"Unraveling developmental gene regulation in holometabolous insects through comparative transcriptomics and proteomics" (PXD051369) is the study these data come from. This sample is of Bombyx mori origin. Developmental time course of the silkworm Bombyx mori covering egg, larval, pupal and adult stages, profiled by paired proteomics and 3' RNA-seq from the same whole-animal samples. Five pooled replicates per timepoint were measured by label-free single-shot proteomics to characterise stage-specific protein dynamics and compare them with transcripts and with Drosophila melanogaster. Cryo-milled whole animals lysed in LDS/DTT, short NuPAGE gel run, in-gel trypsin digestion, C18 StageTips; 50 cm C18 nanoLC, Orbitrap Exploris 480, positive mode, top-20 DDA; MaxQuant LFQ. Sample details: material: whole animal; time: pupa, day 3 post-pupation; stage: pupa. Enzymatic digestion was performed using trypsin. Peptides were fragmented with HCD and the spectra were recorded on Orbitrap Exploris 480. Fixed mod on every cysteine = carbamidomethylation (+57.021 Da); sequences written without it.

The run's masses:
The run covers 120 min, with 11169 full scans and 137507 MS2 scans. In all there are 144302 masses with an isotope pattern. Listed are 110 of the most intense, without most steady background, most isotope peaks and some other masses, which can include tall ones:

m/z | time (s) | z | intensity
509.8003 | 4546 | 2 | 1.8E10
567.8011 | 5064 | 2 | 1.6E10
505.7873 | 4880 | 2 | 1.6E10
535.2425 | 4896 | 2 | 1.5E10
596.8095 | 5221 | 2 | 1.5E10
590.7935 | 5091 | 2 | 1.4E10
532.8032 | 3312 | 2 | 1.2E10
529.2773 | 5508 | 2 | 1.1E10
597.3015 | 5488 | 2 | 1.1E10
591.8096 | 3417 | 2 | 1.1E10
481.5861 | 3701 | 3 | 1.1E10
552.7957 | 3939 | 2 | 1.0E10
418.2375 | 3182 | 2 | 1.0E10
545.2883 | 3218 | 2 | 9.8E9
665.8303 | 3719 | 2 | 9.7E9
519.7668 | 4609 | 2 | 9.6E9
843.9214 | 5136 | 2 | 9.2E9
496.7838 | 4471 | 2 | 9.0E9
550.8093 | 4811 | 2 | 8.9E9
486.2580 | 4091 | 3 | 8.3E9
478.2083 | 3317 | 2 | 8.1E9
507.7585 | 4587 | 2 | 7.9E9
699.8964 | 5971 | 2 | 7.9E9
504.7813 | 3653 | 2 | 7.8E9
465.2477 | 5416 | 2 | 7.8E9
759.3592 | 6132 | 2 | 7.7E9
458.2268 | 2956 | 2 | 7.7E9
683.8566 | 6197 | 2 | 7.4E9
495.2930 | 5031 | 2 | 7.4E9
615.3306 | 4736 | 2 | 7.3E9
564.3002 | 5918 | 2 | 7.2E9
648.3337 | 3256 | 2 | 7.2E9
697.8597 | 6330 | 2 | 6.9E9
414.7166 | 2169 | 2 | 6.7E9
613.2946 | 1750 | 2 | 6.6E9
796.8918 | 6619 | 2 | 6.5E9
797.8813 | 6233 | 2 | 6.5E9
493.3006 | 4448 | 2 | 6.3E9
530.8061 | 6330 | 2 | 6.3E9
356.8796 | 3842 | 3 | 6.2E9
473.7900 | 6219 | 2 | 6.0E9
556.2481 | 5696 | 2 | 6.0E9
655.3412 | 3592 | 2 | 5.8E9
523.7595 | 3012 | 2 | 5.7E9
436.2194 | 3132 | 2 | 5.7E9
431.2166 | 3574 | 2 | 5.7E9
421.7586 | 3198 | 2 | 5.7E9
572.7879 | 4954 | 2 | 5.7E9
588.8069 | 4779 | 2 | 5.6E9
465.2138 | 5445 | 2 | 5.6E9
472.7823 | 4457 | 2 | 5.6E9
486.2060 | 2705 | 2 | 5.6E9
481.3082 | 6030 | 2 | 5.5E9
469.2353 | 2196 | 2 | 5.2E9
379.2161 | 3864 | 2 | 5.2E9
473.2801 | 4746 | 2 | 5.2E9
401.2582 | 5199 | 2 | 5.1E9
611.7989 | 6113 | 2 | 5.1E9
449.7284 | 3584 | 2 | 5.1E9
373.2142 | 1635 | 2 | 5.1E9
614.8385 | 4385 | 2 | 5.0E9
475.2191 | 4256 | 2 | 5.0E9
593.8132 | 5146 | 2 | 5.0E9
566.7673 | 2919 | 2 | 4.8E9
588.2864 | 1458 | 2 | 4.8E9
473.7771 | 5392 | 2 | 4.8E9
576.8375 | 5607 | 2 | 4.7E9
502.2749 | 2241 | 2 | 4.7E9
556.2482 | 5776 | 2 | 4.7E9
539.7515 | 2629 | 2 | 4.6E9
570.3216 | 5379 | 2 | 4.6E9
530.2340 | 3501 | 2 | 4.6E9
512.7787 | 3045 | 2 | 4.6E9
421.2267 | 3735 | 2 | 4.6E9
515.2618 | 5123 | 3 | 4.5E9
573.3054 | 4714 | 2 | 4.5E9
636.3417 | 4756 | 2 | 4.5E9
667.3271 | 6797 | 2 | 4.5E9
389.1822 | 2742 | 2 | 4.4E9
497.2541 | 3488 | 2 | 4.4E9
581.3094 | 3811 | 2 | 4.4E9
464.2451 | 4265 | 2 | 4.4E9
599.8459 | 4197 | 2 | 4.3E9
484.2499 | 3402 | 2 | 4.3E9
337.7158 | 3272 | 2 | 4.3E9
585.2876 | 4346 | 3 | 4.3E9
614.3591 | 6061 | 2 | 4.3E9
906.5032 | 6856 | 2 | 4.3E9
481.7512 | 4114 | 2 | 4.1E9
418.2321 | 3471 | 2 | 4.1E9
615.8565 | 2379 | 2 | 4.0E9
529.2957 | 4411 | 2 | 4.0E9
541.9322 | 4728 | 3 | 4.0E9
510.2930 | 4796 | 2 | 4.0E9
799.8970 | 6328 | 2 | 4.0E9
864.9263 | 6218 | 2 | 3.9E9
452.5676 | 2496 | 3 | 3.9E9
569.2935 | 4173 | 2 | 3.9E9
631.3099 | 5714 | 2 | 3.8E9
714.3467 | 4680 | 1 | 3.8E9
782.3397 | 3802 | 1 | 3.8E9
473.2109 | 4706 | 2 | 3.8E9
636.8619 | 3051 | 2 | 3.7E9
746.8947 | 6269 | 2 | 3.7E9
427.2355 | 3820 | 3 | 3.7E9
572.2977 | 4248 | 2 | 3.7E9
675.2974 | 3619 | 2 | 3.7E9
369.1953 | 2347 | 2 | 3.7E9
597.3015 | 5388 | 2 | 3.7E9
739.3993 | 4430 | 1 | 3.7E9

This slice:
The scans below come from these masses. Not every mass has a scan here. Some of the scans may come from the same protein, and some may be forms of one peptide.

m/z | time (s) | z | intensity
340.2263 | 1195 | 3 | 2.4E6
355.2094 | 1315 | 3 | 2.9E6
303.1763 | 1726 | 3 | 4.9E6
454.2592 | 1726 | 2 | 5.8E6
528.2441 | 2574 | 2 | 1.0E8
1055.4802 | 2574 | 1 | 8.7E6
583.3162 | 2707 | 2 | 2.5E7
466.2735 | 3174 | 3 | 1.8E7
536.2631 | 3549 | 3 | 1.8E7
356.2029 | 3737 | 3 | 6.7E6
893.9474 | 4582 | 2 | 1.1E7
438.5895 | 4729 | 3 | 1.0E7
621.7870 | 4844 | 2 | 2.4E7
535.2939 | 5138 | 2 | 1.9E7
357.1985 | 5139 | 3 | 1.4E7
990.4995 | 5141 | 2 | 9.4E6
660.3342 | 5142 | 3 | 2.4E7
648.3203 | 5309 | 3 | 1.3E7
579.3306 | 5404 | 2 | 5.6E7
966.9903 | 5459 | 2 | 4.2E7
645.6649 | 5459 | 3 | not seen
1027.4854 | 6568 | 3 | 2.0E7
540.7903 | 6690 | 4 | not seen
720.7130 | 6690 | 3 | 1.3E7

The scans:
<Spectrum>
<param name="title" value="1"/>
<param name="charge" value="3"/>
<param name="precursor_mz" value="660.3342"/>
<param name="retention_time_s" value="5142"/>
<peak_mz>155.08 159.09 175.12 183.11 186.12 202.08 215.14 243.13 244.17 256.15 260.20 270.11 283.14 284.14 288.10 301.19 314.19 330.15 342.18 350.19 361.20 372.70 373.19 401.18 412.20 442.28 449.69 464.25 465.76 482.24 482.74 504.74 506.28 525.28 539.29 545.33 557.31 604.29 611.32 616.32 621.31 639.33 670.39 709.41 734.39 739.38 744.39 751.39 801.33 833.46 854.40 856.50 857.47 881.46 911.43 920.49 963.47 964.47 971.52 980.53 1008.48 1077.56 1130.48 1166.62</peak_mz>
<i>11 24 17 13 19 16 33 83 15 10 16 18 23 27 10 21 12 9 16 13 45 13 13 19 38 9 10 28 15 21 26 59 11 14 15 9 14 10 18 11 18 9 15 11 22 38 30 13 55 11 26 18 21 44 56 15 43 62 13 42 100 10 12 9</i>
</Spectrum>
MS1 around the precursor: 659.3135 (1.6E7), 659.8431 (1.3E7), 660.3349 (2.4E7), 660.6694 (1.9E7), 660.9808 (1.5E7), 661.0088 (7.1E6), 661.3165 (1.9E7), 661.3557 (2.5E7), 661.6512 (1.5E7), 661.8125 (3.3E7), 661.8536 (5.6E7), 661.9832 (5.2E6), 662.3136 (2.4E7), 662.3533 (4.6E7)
Call: FGKPWQLNPGDGAFYGPK
Conf.: almost certain, 99%
Annotation: y2 (244.17), y3 (301.19), y4 (464.25), y5 (611.32), y7 (739.38), y8 (854.40), y9 (911.43), y10 (1008.48), y10²⁺ (504.74), b5 (616.32), b6 (744.39), b6²⁺ (372.70), b7 (857.47), b8 (971.52), int PGD (270.11), int PWQ (412.20), int PWQL (525.28), int PWQLN (639.33), immonium W (159.09)
Apparently also in the isolation window: RPASNCDPYSVIDALM[+15.9949]R, charge 3, m/z 660.98; its peaks: y1 (175.12), y4 (506.28), y5 (621.31), y6 (734.39), b7 (801.33), y7 (833.46), y8 (920.49)

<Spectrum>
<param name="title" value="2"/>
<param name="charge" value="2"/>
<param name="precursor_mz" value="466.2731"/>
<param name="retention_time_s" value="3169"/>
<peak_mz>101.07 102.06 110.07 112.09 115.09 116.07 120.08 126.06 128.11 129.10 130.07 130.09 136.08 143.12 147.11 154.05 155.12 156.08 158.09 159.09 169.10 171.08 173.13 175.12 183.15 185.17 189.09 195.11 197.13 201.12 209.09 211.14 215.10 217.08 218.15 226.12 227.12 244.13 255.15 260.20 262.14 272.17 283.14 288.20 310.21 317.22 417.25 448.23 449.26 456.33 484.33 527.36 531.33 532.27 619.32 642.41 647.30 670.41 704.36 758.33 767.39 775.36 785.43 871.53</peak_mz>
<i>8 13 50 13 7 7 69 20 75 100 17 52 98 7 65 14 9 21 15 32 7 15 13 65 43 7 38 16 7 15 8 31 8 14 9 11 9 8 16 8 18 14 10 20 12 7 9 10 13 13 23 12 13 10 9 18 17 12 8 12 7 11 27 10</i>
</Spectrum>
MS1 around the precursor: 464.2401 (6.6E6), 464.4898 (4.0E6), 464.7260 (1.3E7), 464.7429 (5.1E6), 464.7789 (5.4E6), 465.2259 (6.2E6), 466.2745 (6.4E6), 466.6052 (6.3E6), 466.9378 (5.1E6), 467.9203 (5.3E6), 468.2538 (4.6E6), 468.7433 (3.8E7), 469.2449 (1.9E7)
Call: RITLWDK
Conf.: highly likely, 85%
Annotation: y1 (147.11), y2 (262.14), y3 (448.23), b4 (484.33), b5 (670.41), b6 (785.43), y1-H2O (129.10), y1-NH3 (130.09), y2-H2O (244.13), a4 (456.33), a5 (642.41), immonium R-NH3 (112.09), immonium W (159.09)

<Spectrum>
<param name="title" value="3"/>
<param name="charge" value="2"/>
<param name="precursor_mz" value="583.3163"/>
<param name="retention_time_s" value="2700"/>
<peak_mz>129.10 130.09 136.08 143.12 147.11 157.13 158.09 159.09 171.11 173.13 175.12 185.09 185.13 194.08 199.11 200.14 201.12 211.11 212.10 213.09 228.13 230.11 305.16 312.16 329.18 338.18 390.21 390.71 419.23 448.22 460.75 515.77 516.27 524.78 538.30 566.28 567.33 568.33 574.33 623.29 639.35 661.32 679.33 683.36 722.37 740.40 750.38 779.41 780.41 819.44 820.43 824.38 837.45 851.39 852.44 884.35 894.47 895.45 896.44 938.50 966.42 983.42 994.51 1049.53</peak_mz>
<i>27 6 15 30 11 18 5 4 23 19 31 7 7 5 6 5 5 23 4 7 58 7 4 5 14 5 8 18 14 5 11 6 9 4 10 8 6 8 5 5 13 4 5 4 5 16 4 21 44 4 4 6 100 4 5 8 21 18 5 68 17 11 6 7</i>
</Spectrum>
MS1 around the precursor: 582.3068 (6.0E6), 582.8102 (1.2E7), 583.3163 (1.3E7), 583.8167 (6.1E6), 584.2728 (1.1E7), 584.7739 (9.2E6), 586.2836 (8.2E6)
Call: VQTPTTTVYR
Conf.: almost certain, 99%
Annotation: y1 (175.12), y2 (338.18), y4 (538.30), y5 (639.35), y6 (740.40), y7 (837.45), y7²⁺ (419.23), y8 (938.50), b2 (228.13), b3 (329.18), y1-NH3 (158.09), y7-H2O (819.44), y7-NH3 (820.43), y8-H2O²⁺ (460.75), y9-NH3 (1049.53), y9-H2O²⁺ (524.78), b2-NH3 (211.11), b3-NH3 (312.16), a2 (200.14), int TP-CO (171.11), int TV-CO (173.13), int TP (199.11), int TV (201.12), int QT-H2O (212.10), int QT (230.11), immonium Y (136.08)

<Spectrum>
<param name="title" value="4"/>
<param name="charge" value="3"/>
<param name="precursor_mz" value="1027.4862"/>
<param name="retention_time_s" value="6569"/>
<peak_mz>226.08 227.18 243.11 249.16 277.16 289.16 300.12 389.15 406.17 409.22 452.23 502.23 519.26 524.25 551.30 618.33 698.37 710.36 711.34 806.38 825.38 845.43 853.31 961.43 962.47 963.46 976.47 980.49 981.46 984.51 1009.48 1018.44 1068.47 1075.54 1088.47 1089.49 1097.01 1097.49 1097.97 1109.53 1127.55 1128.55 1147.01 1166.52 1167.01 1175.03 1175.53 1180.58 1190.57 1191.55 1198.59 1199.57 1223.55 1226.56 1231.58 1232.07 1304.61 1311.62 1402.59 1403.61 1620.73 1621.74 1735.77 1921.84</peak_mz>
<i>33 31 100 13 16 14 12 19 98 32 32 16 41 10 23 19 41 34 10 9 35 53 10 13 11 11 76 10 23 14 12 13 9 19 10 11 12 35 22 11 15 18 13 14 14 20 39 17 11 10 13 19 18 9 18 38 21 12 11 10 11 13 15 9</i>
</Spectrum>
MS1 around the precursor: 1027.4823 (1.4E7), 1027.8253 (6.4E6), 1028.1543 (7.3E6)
Call: unassigned

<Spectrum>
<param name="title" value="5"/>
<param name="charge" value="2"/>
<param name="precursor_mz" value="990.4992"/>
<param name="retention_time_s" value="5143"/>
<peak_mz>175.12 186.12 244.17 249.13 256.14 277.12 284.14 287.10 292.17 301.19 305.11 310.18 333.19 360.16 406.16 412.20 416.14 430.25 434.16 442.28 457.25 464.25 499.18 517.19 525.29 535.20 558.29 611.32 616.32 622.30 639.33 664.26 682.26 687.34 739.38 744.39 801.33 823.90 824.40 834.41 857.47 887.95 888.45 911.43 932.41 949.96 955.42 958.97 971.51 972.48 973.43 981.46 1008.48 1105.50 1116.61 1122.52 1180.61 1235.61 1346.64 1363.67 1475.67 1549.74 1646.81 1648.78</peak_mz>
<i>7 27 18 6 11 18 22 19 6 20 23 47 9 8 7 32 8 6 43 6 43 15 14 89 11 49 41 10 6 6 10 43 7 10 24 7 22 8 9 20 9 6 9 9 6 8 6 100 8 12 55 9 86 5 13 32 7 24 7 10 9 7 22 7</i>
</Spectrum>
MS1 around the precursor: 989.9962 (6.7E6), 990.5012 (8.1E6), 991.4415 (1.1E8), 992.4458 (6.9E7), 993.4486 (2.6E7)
Call: FGKPWQLNPGDGAFYGPK at M+1
Conf.: almost certain, 99%
Annotation: y2 (244.17), y3 (301.19), y4 (464.25), y5 (611.32), y7 (739.38), y9 (911.43), y10 (1008.48), y11 (1122.52), y12 (1235.61), y13 (1363.67), y14 (1549.74), y15 (1646.81), y15²⁺ (823.90), y16²⁺ (887.95), b3 (333.19), b4 (430.25), b5 (616.32), b6 (744.39), b7 (857.47), b8 (971.51), y11-NH3 (1105.50), y13-NH3 (1346.64), int PWQ (412.20), int PWQL (525.29), int PWQLN (639.33), y15²⁺ isotope (824.40), y16²⁺ isotope (888.45)

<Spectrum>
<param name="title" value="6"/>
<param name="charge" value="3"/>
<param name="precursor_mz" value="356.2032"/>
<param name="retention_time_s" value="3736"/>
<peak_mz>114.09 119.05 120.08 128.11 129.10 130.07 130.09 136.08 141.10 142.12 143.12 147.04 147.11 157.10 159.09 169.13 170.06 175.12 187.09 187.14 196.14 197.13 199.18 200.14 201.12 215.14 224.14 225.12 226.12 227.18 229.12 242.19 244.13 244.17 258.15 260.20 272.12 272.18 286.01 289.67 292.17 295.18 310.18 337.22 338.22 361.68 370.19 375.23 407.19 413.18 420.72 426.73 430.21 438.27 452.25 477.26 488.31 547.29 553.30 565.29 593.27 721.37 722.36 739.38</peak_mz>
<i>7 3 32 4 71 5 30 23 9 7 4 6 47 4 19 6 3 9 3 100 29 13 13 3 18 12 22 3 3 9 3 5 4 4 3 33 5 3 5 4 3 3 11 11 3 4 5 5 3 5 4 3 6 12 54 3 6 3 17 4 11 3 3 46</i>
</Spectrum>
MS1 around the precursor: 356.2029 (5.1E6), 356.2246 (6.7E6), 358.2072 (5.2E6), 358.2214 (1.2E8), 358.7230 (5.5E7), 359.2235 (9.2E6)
Call: ITLWDKYK
Conf.: almost certain, 99%
Annotation: y1 (147.11), y2 (310.18), y3 (438.27), y4 (553.30), y5 (739.38), y5²⁺ (370.19), y6²⁺ (426.73), y7²⁺ (477.26), b2 (215.14), y1-H2O (129.10), y1-NH3 (130.09), y2-H2O (292.17), y5-H2O (721.37), y5-NH3²⁺ (361.68), b2-H2O (197.13), a2 (187.14), int DK (244.13), int DKY (407.19), int WDK (430.21), int WDKY (593.27), immonium Y (136.08), immonium W (159.09)

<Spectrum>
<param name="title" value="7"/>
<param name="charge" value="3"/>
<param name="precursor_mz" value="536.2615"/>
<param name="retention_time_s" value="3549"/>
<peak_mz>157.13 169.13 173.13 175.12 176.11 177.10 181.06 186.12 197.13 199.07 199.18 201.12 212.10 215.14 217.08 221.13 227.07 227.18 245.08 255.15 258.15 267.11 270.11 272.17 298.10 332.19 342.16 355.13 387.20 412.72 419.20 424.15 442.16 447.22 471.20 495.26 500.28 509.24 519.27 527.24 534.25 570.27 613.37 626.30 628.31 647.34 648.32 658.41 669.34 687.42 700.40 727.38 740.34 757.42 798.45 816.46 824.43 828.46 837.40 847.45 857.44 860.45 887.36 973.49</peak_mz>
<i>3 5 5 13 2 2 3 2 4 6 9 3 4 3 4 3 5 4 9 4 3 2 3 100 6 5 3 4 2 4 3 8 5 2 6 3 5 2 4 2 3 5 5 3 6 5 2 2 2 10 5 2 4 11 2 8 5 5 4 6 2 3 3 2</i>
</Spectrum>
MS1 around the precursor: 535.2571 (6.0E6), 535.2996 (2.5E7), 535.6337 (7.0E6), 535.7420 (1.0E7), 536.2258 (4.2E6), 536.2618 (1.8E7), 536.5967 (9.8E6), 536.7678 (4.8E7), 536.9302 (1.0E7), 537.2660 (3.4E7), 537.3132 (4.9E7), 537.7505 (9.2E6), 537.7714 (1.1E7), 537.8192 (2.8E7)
Call: GFHEVVTPNMYNAK
Conf.: highly likely, 90%
Annotation: y3 (332.19), y4 (495.26), y5 (626.30), y6 (740.34), y7 (837.40), y7²⁺ (419.20), b3 (342.16), b4 (471.20), b5 (570.27), b6 (669.34), y2-NH3 (201.12), a2 (177.10)
Apparently also in the isolation window: EDAGSILDPR, charge 2, m/z 536.77; its peaks: y1 (175.12), b2 (245.08), y2 (272.17), y3 (387.20), y4 (500.28), y5 (613.37), y6 (700.40), y7 (757.42), y8 (828.46)

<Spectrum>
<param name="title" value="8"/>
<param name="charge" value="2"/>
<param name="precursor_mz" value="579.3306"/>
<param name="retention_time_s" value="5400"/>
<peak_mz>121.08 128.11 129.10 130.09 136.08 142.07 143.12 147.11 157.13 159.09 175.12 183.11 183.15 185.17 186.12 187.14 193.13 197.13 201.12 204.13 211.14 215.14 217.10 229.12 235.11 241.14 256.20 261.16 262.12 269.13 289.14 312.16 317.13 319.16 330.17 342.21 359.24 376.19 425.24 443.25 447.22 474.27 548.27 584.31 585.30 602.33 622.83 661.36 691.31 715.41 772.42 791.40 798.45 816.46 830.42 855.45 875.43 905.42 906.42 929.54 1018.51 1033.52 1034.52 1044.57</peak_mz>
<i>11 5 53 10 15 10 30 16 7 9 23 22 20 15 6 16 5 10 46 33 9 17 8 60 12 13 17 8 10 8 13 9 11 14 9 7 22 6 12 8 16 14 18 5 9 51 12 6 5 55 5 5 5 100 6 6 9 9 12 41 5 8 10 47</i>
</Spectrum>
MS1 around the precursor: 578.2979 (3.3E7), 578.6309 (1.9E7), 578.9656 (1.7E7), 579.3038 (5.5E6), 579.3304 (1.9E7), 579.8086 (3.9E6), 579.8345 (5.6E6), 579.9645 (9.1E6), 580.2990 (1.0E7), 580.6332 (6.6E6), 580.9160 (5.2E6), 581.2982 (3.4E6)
Call: IDITIQDALR
Conf.: almost certain, 99%
Annotation: y1 (175.12), y3 (359.24), y4 (474.27), y5 (602.33), y6 (715.41), y7 (816.46), y8 (929.54), y9 (1044.57), b2 (229.12), b4 (443.25), y5-H2O (584.31), y5-NH3 (585.30), y7-H2O (798.45), b4-H2O (425.24), a2 (201.12), int IT-CO (187.14), int IT-H2O (197.13), int IT (215.14), int DIT-H2O (312.16), int DIT (330.17)
Apparently also in the isolation window: LDFNPLKDELTGADGK, charge 3, m/z 578.30; its peaks: y1 (147.11), y2 (204.13), y3 (319.16), b3 (376.19), y5 (447.22), y6 (548.27), y7 (661.36), y9 (905.42), y10 (1033.52)

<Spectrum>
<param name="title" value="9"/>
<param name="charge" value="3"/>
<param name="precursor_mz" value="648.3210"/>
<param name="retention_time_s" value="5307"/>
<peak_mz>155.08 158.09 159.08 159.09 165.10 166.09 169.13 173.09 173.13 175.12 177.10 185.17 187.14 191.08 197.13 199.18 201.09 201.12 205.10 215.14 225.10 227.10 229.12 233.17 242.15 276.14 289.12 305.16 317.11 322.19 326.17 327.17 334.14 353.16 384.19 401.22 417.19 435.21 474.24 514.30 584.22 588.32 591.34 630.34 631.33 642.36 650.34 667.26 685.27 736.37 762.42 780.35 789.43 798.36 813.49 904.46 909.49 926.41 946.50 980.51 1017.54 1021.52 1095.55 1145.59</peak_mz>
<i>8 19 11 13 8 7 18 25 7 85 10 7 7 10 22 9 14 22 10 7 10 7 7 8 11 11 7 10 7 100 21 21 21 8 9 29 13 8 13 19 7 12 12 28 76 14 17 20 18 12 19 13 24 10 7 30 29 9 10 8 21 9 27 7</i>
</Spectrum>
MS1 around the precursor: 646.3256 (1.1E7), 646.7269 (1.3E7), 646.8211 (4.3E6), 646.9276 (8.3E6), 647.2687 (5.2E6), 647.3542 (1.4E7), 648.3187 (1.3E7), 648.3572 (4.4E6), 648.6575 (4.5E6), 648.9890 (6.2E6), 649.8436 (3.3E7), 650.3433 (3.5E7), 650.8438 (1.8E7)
Call: SHQCATIQLDFQLPER
Conf.: almost certain, 99%
Annotation: y1 (175.12), y3 (401.22), y4 (514.30), y5 (642.36), y6 (789.43), y7 (904.46), y8 (1017.54), y9 (1145.59), b2 (225.10), b3 (353.16), b6 (685.27), b7 (798.36), b8 (926.41), y1-NH3 (158.09), y3-NH3 (384.19), b6-H2O (667.26), b6-H2O²⁺ (334.14), b7-H2O (780.35)

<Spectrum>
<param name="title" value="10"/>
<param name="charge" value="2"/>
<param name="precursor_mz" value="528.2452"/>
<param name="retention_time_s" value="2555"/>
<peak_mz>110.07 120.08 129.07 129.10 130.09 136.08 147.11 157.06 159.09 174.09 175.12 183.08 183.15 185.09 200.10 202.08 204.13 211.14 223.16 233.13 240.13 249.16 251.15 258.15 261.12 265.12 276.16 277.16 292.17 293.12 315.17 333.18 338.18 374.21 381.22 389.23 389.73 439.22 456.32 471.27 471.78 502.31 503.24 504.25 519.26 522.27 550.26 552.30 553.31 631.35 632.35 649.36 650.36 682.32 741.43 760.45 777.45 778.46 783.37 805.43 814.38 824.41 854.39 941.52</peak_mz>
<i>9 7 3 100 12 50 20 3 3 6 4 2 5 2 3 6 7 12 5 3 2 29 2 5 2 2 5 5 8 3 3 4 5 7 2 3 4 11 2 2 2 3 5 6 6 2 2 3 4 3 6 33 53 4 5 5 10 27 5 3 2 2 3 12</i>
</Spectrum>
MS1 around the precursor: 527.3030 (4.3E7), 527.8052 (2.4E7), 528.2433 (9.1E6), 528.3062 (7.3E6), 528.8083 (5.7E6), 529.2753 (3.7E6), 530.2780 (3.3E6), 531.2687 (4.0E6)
Call: NSATYWEGK
Conf.: almost certain, 99%
Annotation: y1 (147.11), y2 (204.13), y3 (333.18), y4 (519.26), y5 (682.32), y6 (783.37), b2 (202.08), y1-H2O (129.10), y1-NH3 (130.09), y3-H2O (315.17), a2 (174.09), immonium Y (136.08), immonium W (159.09)
Apparently also in the isolation window: LYKPLYEK, charge 2, m/z 527.30; its peaks: y2 (276.16), b2 (277.16), y3 (439.22), b4 (502.31), y4 (552.30), y5 (649.36), y6 (777.45), b6 (778.46)

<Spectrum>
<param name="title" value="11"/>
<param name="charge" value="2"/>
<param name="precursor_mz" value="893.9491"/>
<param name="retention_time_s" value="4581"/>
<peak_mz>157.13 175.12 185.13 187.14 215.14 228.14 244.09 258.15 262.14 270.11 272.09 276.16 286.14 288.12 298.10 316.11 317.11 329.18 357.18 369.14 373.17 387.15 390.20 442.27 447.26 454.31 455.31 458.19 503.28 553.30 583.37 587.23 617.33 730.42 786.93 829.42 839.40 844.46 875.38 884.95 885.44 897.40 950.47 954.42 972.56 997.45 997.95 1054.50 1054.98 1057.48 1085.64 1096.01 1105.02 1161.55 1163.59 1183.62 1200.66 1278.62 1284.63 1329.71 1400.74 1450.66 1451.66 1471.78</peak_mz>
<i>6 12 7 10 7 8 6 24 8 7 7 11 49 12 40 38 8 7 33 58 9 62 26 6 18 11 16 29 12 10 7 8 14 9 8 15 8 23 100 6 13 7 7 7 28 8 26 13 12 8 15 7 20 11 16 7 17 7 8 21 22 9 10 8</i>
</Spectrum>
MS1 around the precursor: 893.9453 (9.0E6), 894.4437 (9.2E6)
Call: [+42.0106]-GDTAAEDIKNLNINEK
Conf.: almost certain, 99%
Annotation: y2 (276.16), y3 (390.20), y4 (503.28), y5 (617.33), y6 (730.42), y7 (844.46), y8 (972.56), y9 (1085.64), y10 (1200.66), y11 (1329.71), y12 (1400.74), y13 (1471.78), b3 (316.11), b4 (387.15), b5 (458.19), b6 (587.23), b10 (1057.48), y2-H2O (258.15), y3-NH3 (373.17), b3-H2O (298.10), b4-H2O (369.14), a3 (288.12), precursor-H2O²⁺ (884.95), precursor-NH3²⁺ (885.44), int NL (228.14), int NE (244.09)
Apparently also in the isolation window: DGLALTLSNDVQGDDGRPAYGDGKDK, charge 3, m/z 893.10; its peaks: y2 (262.14), b3 (286.14), b4 (357.18), y4 (447.26), y11 (1163.59), y14 (1450.66)

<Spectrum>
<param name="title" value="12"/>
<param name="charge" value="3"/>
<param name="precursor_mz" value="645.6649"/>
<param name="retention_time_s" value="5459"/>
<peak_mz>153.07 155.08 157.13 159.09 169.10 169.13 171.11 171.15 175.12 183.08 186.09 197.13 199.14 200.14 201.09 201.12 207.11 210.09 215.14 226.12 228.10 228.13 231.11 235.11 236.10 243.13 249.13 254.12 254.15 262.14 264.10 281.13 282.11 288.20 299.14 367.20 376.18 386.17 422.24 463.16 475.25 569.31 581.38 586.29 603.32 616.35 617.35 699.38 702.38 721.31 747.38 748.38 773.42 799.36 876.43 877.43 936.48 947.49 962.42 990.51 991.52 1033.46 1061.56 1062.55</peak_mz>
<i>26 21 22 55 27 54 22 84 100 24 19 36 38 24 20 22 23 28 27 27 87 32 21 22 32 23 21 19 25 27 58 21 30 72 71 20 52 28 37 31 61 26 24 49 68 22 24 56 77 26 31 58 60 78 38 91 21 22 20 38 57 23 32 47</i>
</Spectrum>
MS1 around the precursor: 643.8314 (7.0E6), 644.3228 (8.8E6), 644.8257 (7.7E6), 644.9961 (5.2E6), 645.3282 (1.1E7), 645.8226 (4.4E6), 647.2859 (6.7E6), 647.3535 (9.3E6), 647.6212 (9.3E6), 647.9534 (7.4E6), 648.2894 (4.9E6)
Call: VVPVGPAFDDYAVQVNDK at M+2
Conf.: highly likely, 90%
Annotation: y2 (262.14), y3 (376.18), y4 (475.25), y6 (702.38), y7 (773.42), y8 (936.48), b2 (199.14), y5-NH3 (586.29), a2 (171.15), int GPA (226.12), int PVG (254.15), int PVGPA (422.24), int PVGPAF (569.31)

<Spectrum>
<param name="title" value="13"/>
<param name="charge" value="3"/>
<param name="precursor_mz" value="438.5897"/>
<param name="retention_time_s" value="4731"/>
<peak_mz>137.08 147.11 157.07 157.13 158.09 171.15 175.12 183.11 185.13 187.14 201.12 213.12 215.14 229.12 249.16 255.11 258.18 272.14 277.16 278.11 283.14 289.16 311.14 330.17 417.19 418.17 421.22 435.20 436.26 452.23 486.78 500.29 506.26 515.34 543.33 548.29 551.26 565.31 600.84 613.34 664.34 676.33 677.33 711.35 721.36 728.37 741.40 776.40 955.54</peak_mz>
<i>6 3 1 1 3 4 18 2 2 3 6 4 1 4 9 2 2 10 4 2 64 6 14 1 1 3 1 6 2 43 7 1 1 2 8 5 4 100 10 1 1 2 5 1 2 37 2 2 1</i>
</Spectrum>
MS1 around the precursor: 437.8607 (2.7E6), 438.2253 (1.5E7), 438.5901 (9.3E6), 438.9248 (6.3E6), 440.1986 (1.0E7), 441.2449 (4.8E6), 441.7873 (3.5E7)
Against scan 8, the neutral mass is about 156.10 Da heavier. Recurring here: that scan's b2 and y1. Shifted by that mass: scan 8's y3 to 515.34 (y4 here).
Call: IDITIQDALRR
Conf.: almost certain, 99%
Annotation: y1 (175.12), y4 (515.34), y4²⁺ (258.18), y7²⁺ (436.26), y8²⁺ (486.78), y9²⁺ (543.33), y10²⁺ (600.84), b2 (229.12), y1-NH3 (158.09), y5-NH3 (613.34), y6-NH3 (741.40), y8-NH3 (955.54), a2 (201.12)

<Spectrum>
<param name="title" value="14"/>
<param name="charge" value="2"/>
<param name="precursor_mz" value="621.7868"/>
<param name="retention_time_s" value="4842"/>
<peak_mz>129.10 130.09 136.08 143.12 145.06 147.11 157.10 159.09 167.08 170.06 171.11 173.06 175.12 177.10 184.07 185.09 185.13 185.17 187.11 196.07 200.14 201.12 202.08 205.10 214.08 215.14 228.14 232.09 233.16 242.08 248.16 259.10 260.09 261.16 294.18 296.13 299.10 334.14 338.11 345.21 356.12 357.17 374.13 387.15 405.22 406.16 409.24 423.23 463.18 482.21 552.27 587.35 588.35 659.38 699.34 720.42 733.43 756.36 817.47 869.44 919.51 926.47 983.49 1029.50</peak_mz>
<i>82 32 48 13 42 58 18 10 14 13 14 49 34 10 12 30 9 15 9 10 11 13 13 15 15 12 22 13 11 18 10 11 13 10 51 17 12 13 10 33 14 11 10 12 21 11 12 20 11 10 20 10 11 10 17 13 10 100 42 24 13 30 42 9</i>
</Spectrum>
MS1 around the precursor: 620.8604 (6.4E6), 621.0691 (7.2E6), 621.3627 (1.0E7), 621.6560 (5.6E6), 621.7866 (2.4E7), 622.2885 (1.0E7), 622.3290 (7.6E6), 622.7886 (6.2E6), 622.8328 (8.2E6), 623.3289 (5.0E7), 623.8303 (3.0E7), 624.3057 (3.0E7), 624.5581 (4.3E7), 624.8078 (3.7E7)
Call: DGSGGLGFEEFK
Conf.: almost certain, 99%
Annotation: y1 (147.11), y2 (294.18), y3 (423.23), y4 (552.27), y5 (699.34), y6 (756.36), y7 (869.44), y8 (926.47), y9 (983.49), b2 (173.06), b3 (260.09), b5 (374.13), y1-H2O (129.10), y1-NH3 (130.09), y3-H2O (405.22), b3-H2O (242.08), b4-H2O (299.10), b5-H2O (356.12), a2 (145.06), a3 (232.09), int GL-CO (143.12), int GL (171.11), int GF-CO (177.10), int GSG-H2O (184.07), int GSG (202.08), int GF (205.10), int GGL (228.14), int GFE (334.14), int FEE (406.16), int GFEE (463.18)

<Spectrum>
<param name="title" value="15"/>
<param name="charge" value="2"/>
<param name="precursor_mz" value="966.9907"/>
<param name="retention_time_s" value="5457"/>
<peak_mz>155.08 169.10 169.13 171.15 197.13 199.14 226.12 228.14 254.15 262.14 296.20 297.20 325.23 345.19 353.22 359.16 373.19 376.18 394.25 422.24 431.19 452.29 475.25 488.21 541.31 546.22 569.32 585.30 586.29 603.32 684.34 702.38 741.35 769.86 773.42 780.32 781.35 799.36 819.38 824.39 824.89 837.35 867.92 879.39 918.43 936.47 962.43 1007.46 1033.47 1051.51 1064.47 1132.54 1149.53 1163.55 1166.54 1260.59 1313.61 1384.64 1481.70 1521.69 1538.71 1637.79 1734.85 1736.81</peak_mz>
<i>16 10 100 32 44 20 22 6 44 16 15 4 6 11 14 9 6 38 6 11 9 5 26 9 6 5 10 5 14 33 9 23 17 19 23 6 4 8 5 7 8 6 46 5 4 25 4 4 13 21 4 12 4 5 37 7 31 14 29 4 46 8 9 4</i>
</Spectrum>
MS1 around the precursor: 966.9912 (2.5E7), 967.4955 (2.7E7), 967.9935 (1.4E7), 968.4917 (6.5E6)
Call: VVPVGPAFDDYAVQVNDK
Conf.: almost certain, 99%
Annotation: y2 (262.14), y3 (376.18), y4 (475.25), y5 (603.32), y6 (702.38), y7 (773.42), y9 (1051.51), y10 (1166.54), y11 (1313.61), y12 (1384.64), y13 (1481.70), y13²⁺ (741.35), y14 (1538.71), y14²⁺ (769.86), y15 (1637.79), y16 (1734.85), y16²⁺ (867.92), b2 (199.14), b3 (296.20), b5 (452.29), y3-NH3 (359.16), y5-H2O (585.30), y5-NH3 (586.29), y14-NH3 (1521.69), a2 (171.15), int GP (155.08), int PA (169.10), int VP-CO (169.13), int VP (197.13), int GPA (226.12), int VQ (228.14), int PVG (254.15), int VPVG (353.22), int GPAF (373.19), int PVGPA (422.24), int PAFD (431.19), int PAFDD (546.22)

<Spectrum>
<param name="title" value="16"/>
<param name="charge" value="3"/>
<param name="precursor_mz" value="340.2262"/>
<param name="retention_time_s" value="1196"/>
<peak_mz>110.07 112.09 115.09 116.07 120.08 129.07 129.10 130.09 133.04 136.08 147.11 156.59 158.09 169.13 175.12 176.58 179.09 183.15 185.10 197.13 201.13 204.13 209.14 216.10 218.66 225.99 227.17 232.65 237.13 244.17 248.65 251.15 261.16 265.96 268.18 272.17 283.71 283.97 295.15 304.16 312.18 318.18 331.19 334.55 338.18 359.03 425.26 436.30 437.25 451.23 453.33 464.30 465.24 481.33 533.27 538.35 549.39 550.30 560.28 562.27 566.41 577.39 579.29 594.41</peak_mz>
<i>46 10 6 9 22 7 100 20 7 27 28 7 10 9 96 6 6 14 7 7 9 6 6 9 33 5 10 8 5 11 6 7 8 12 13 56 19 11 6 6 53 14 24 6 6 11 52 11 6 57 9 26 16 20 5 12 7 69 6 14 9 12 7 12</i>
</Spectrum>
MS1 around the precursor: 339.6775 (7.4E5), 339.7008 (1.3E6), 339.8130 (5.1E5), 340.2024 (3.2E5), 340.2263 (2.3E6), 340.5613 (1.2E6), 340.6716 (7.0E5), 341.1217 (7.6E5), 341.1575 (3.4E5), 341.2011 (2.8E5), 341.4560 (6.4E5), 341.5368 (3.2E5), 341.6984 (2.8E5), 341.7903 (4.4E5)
Call: KRPVIIHR
Conf.: almost certain, 99%
Annotation: y1 (175.12), y2 (312.18), y2²⁺ (156.59), y3 (425.26), y4 (538.35), b4 (481.33), b5 (594.41), y1-NH3 (158.09), y2-NH3 (295.15), b2-NH3 (268.18), b4-NH3 (464.30), b4-NH3²⁺ (232.65), b5-NH3 (577.39), a4 (453.33), a5 (566.41), precursor-NH3³⁺ (334.55), immonium H (110.07), immonium R-NH3 (112.09)

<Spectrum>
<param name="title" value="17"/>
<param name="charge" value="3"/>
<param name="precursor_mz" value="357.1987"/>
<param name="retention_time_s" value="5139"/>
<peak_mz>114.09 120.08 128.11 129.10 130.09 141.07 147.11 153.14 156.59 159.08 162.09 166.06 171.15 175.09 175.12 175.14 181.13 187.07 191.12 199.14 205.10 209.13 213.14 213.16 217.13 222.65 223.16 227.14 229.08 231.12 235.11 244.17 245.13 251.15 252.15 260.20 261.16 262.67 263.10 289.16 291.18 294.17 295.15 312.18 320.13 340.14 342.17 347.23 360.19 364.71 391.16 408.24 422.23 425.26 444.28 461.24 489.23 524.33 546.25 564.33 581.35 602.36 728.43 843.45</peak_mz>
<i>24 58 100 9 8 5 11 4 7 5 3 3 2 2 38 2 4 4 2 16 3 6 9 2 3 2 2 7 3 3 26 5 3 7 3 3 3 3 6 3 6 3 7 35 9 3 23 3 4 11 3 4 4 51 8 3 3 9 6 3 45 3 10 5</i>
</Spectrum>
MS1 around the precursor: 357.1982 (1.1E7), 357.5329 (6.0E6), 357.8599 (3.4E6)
Call: [+42.0106]-LADFGVLHR
Conf.: highly likely, 85%
Annotation: y1 (175.12), y2 (312.18), y2²⁺ (156.59), y3 (425.26), y3²⁺ (213.14), y4 (524.33), y4²⁺ (262.67), y5 (581.35), y5²⁺ (291.18), y6 (728.43), y6²⁺ (364.71), y7 (843.45), y7²⁺ (422.23), b2 (227.14), b3 (342.17), b4 (489.23), b5 (546.25), y2-H2O (294.17), y2-NH3 (295.15), y3-NH3 (408.24), y5-NH3 (564.33), b2-H2O (209.13), a1 (128.11), a2 (199.14), a4 (461.24), int AD-CO (159.08), int AD (187.07), int FG (205.10), int VL (213.16), int LH-CO (223.16), int DF-CO (235.11), int LH (251.15), int DF (263.10), int DFG (320.13), int ADFG (391.16), immonium F (120.08)

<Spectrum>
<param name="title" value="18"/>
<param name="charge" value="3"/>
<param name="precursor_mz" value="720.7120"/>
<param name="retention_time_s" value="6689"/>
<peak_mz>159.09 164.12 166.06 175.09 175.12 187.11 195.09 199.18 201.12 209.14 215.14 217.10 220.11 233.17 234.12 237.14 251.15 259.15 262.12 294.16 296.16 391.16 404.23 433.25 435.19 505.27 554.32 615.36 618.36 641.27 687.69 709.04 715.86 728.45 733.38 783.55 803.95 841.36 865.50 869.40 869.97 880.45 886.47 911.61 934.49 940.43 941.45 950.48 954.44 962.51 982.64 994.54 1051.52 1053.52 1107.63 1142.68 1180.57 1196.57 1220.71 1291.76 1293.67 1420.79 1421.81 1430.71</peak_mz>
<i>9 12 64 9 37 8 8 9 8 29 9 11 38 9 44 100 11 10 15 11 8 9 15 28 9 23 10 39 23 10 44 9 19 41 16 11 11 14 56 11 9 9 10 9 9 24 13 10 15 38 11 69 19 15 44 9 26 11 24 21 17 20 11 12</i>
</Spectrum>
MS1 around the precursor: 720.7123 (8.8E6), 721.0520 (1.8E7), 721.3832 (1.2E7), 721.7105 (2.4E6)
Call: VHGEMSVEALIEHLNNLVR
Conf.: almost certain, 99%
Annotation: y1 (175.12), y5 (615.36), y6 (728.45), y7 (865.50), y7²⁺ (433.25), y8 (994.54), y9 (1107.63), y9²⁺ (554.32), y10 (1220.71), y11 (1291.76), y12 (1420.79), y14²⁺ (803.95), y17²⁺ (962.51), y18³⁺ (687.69), b2 (237.14), b3 (294.16), b6 (641.27), b8²⁺ (435.19), b9 (940.43), b10 (1053.52), a2 (209.14), int SV (187.11), int HG (195.09), int HL (251.15)
Apparently also in the isolation window: NFELNIHLEGNFDLTGATR, charge 3, m/z 721.03; its peaks: b2 (262.12), b3 (391.16), y4 (404.23), y5 (505.27), y6 (618.36), y7 (733.38), y8 (880.45), y10 (1051.52), y11 (1180.57), y13 (1430.71)

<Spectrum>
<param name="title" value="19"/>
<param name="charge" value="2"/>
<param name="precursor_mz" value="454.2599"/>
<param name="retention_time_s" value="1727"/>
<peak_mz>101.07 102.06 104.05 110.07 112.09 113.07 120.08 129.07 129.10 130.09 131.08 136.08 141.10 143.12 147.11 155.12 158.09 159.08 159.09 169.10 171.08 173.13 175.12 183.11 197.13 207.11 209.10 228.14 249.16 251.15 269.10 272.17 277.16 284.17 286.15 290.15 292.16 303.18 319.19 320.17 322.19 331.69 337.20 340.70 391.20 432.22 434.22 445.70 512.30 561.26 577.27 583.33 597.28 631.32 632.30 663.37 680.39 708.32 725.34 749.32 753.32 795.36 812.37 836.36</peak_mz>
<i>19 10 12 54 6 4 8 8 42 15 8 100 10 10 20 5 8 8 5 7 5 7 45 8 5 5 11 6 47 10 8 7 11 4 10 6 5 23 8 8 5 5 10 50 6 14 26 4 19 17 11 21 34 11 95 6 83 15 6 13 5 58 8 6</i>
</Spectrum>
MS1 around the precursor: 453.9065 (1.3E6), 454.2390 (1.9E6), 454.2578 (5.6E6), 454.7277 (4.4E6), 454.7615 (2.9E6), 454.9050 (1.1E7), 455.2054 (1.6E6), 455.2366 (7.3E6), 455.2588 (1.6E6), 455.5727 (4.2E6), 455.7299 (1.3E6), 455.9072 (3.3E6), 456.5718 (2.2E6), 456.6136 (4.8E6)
Call: GAVPASHLR
Conf.: almost certain, 98%
Annotation: y1 (175.12), y4 (512.30), y5 (583.33), y6 (680.39), y6²⁺ (340.70), b2 (129.07), b3 (228.14), y1-NH3 (158.09), y6-H2O²⁺ (331.69), a2 (101.07), immonium H (110.07), immonium R-NH3 (112.09)
Apparently also in the isolation window: KAHLTSQYMQR, charge 3, m/z 454.90; its peaks: y2 (303.18), b3 (337.20), y3 (434.22), y4 (597.28), y5 (725.34), y6 (812.37)

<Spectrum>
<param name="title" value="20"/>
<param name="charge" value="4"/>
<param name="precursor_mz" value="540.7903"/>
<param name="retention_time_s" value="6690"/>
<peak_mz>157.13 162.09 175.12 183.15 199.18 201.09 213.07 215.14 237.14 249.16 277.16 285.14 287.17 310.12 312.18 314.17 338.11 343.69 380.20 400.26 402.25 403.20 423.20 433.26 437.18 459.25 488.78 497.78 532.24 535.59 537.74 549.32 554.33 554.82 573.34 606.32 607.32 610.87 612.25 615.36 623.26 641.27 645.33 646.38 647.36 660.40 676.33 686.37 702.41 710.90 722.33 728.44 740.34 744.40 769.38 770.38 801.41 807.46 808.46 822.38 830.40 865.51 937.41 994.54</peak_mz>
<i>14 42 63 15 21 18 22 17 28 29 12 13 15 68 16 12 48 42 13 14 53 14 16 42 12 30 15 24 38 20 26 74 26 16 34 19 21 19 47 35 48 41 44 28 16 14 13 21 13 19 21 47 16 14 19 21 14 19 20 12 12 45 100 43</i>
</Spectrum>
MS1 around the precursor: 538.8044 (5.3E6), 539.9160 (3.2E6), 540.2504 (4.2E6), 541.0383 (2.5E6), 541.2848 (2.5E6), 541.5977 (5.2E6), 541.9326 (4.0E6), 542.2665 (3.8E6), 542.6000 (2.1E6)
Same neutral mass as scan 18, in a different charge state and at about the same time. Recurring here: that scan's b2, b6, y1, y5, y6, y7, y7²⁺ and y8.
Call: VHGEMSVEALIEHLNNLVR
Conf.: highly likely, 90%
Annotation: y1 (175.12), y5 (615.36), y6 (728.44), y7 (865.51), y7²⁺ (433.26), y8 (994.54), y8²⁺ (497.78), y10²⁺ (610.87), y11²⁺ (646.38), y12²⁺ (710.90), b2 (237.14), b4 (423.20), b6 (641.27), b7 (740.34), y8-H2O²⁺ (488.78), b6-H2O (623.26), b7-H2O (722.33), int EAL (314.17), int IEH (380.20)

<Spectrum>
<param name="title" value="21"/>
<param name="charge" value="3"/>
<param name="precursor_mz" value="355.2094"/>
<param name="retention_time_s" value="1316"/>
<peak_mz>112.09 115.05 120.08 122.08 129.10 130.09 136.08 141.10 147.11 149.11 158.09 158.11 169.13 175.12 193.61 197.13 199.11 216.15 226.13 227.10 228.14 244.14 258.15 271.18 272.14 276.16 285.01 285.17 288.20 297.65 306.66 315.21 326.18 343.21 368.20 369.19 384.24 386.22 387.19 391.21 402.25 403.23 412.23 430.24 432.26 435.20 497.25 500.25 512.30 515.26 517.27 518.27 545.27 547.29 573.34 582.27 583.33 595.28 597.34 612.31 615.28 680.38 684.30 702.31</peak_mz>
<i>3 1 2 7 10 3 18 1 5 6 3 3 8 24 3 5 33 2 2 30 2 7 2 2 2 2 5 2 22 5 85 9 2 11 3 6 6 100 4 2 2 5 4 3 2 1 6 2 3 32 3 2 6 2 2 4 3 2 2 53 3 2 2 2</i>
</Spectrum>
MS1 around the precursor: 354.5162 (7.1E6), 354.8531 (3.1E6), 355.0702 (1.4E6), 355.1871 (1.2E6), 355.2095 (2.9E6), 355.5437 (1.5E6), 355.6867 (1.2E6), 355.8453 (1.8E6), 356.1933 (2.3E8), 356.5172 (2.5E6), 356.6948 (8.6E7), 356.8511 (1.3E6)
Compared with scan 19, the neutral mass is about 156.10 Da heavier. Shared peaks include scan 19's y1, y4, y5 and y6. Moved by the same mass: scan 19's b2 to 285.17 (b3 here), b3 to 384.24 (b4 here).
Call: RGAVPASHLR
Conf.: highly likely, 90%
Annotation: y1 (175.12), y2 (288.20), y4 (512.30), y5 (583.33), y6 (680.38), b3 (285.17), b4 (384.24), y1-NH3 (158.09), y2-NH3 (271.18), immonium R-NH3 (112.09)
Apparently also in the isolation window: RSVSDNDIR, charge 3, m/z 354.52; its peaks: b2 (244.14), b3 (343.21), y3 (403.23), b4 (430.24), y4 (517.27), b5 (545.27)

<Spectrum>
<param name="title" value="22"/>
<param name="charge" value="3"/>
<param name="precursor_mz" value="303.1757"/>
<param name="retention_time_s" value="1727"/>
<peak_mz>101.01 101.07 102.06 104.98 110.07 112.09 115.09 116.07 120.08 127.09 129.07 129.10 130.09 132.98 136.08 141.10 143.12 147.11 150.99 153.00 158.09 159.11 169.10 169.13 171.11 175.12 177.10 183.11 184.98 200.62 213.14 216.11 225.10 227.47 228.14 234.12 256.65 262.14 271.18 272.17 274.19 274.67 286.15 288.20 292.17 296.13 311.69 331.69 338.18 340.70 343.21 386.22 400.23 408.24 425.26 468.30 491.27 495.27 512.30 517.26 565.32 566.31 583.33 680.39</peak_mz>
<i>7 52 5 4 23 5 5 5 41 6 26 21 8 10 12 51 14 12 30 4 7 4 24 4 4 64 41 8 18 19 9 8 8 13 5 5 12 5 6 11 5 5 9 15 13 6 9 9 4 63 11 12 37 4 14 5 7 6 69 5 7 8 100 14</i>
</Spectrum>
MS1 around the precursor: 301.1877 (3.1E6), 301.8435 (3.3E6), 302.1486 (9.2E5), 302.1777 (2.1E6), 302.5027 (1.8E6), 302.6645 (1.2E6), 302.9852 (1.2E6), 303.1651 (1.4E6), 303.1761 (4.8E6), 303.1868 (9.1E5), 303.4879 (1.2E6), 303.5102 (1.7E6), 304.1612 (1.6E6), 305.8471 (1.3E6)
The same neutral mass as scan 19, in a different charge state and at about the same time. The peaks in common include that scan's b2, b3, y1, y4, y5, y6 and y6²⁺.
Call: GAVPASHLR
Conf.: almost certain, 99%
Annotation: y1 (175.12), y2 (288.20), y3 (425.26), y3²⁺ (213.14), y4 (512.30), y4²⁺ (256.65), y5 (583.33), y5²⁺ (292.17), y6 (680.39), y6²⁺ (340.70), y6³⁺ (227.47), b2 (129.07), b3 (228.14), y1-NH3 (158.09), y2-NH3 (271.18), y3-NH3 (408.24), y4-NH3 (495.27), y5-H2O (565.32), y5-NH3 (566.31), y6-H2O²⁺ (331.69), a2 (101.07), int PA-CO (141.10), int AV-CO (143.12), int PA (169.10), int AV (171.11), int SH (225.10), int ASH (296.13), int SHL (338.18), immonium H (110.07), immonium R-NH3 (112.09)

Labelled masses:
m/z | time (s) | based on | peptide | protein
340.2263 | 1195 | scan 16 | KRPVIIHR | threonine--tRNA ligase (A0A8R1WPI0)
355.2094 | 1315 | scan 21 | RGAVPASHLR | Calpain-A-like (A0A8R2M6T1)
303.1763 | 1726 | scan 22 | GAVPASHLR | Calpain-A-like (A0A8R2M6T1)
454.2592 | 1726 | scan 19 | GAVPASHLR | Calpain-A-like (A0A8R2M6T1)
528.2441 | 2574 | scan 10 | NSATYWEGK | threonine--tRNA ligase (A0A8R1WPI0)
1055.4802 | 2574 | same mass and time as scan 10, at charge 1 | NSATYWEGK | threonine--tRNA ligase (A0A8R1WPI0)
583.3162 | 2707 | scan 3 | VQTPTTTVYR | threonine--tRNA ligase (A0A8R1WPI0)
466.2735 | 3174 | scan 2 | RITLWDK | threonine--tRNA ligase (A0A8R1WPI0)
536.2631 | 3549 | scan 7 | GFHEVVTPNMYNAK | threonine--tRNA ligase (A0A8R1WPI0)
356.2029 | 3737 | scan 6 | ITLWDKYK | threonine--tRNA ligase (A0A8R1WPI0)
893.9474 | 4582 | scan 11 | [+42.0106]-GDTAAEDIKNLNINEK | threonine--tRNA ligase (A0A8R1WPI0)
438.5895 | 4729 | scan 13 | IDITIQDALRR | threonine--tRNA ligase (A0A8R1WPI0)
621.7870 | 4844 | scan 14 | DGSGGLGFEEFK | Calpain-A-like (A0A8R2M6T1)
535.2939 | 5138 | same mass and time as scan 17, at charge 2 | [+42.0106]-LADFGVLHR | threonine--tRNA ligase (A0A8R1WPI0)
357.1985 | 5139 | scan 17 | [+42.0106]-LADFGVLHR | threonine--tRNA ligase (A0A8R1WPI0)
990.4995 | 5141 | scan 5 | FGKPWQLNPGDGAFYGPK at M+1 | threonine--tRNA ligase (A0A8R1WPI0)
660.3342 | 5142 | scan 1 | FGKPWQLNPGDGAFYGPK | threonine--tRNA ligase (A0A8R1WPI0)
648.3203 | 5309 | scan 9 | SHQCATIQLDFQLPER | threonine--tRNA ligase (A0A8R1WPI0)
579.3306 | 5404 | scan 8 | IDITIQDALR | threonine--tRNA ligase (A0A8R1WPI0)
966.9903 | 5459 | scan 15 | VVPVGPAFDDYAVQVNDK | threonine--tRNA ligase (A0A8R1WPI0)
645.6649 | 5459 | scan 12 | VVPVGPAFDDYAVQVNDK at M+2 | threonine--tRNA ligase (A0A8R1WPI0)
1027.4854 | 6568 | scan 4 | not assigned | -
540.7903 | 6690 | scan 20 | VHGEMSVEALIEHLNNLVR | threonine--tRNA ligase (A0A8R1WPI0)
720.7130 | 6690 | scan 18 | VHGEMSVEALIEHLNNLVR | threonine--tRNA ligase (A0A8R1WPI0)

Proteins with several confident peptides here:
- Scans 1, 2, 3, 5, 6, 7, 8, 9, 10, 11, 12, 13, 15, 16, 17, 18 and 20: 14 peptides of threonine--tRNA ligase (A0A8R1WPI0). These scans cover residues 2-17, 49-57, 233-242, 269-277, 357-370, 423-431, 515-559, 572-579, 611-628 and 683-701 of its 713 residues.
- Scans 14, 19, 21 and 22: 3 peptides of Calpain-A-like (A0A8R2M6T1). These scans cover residues 719-730 and 751-760 of its 832 residues.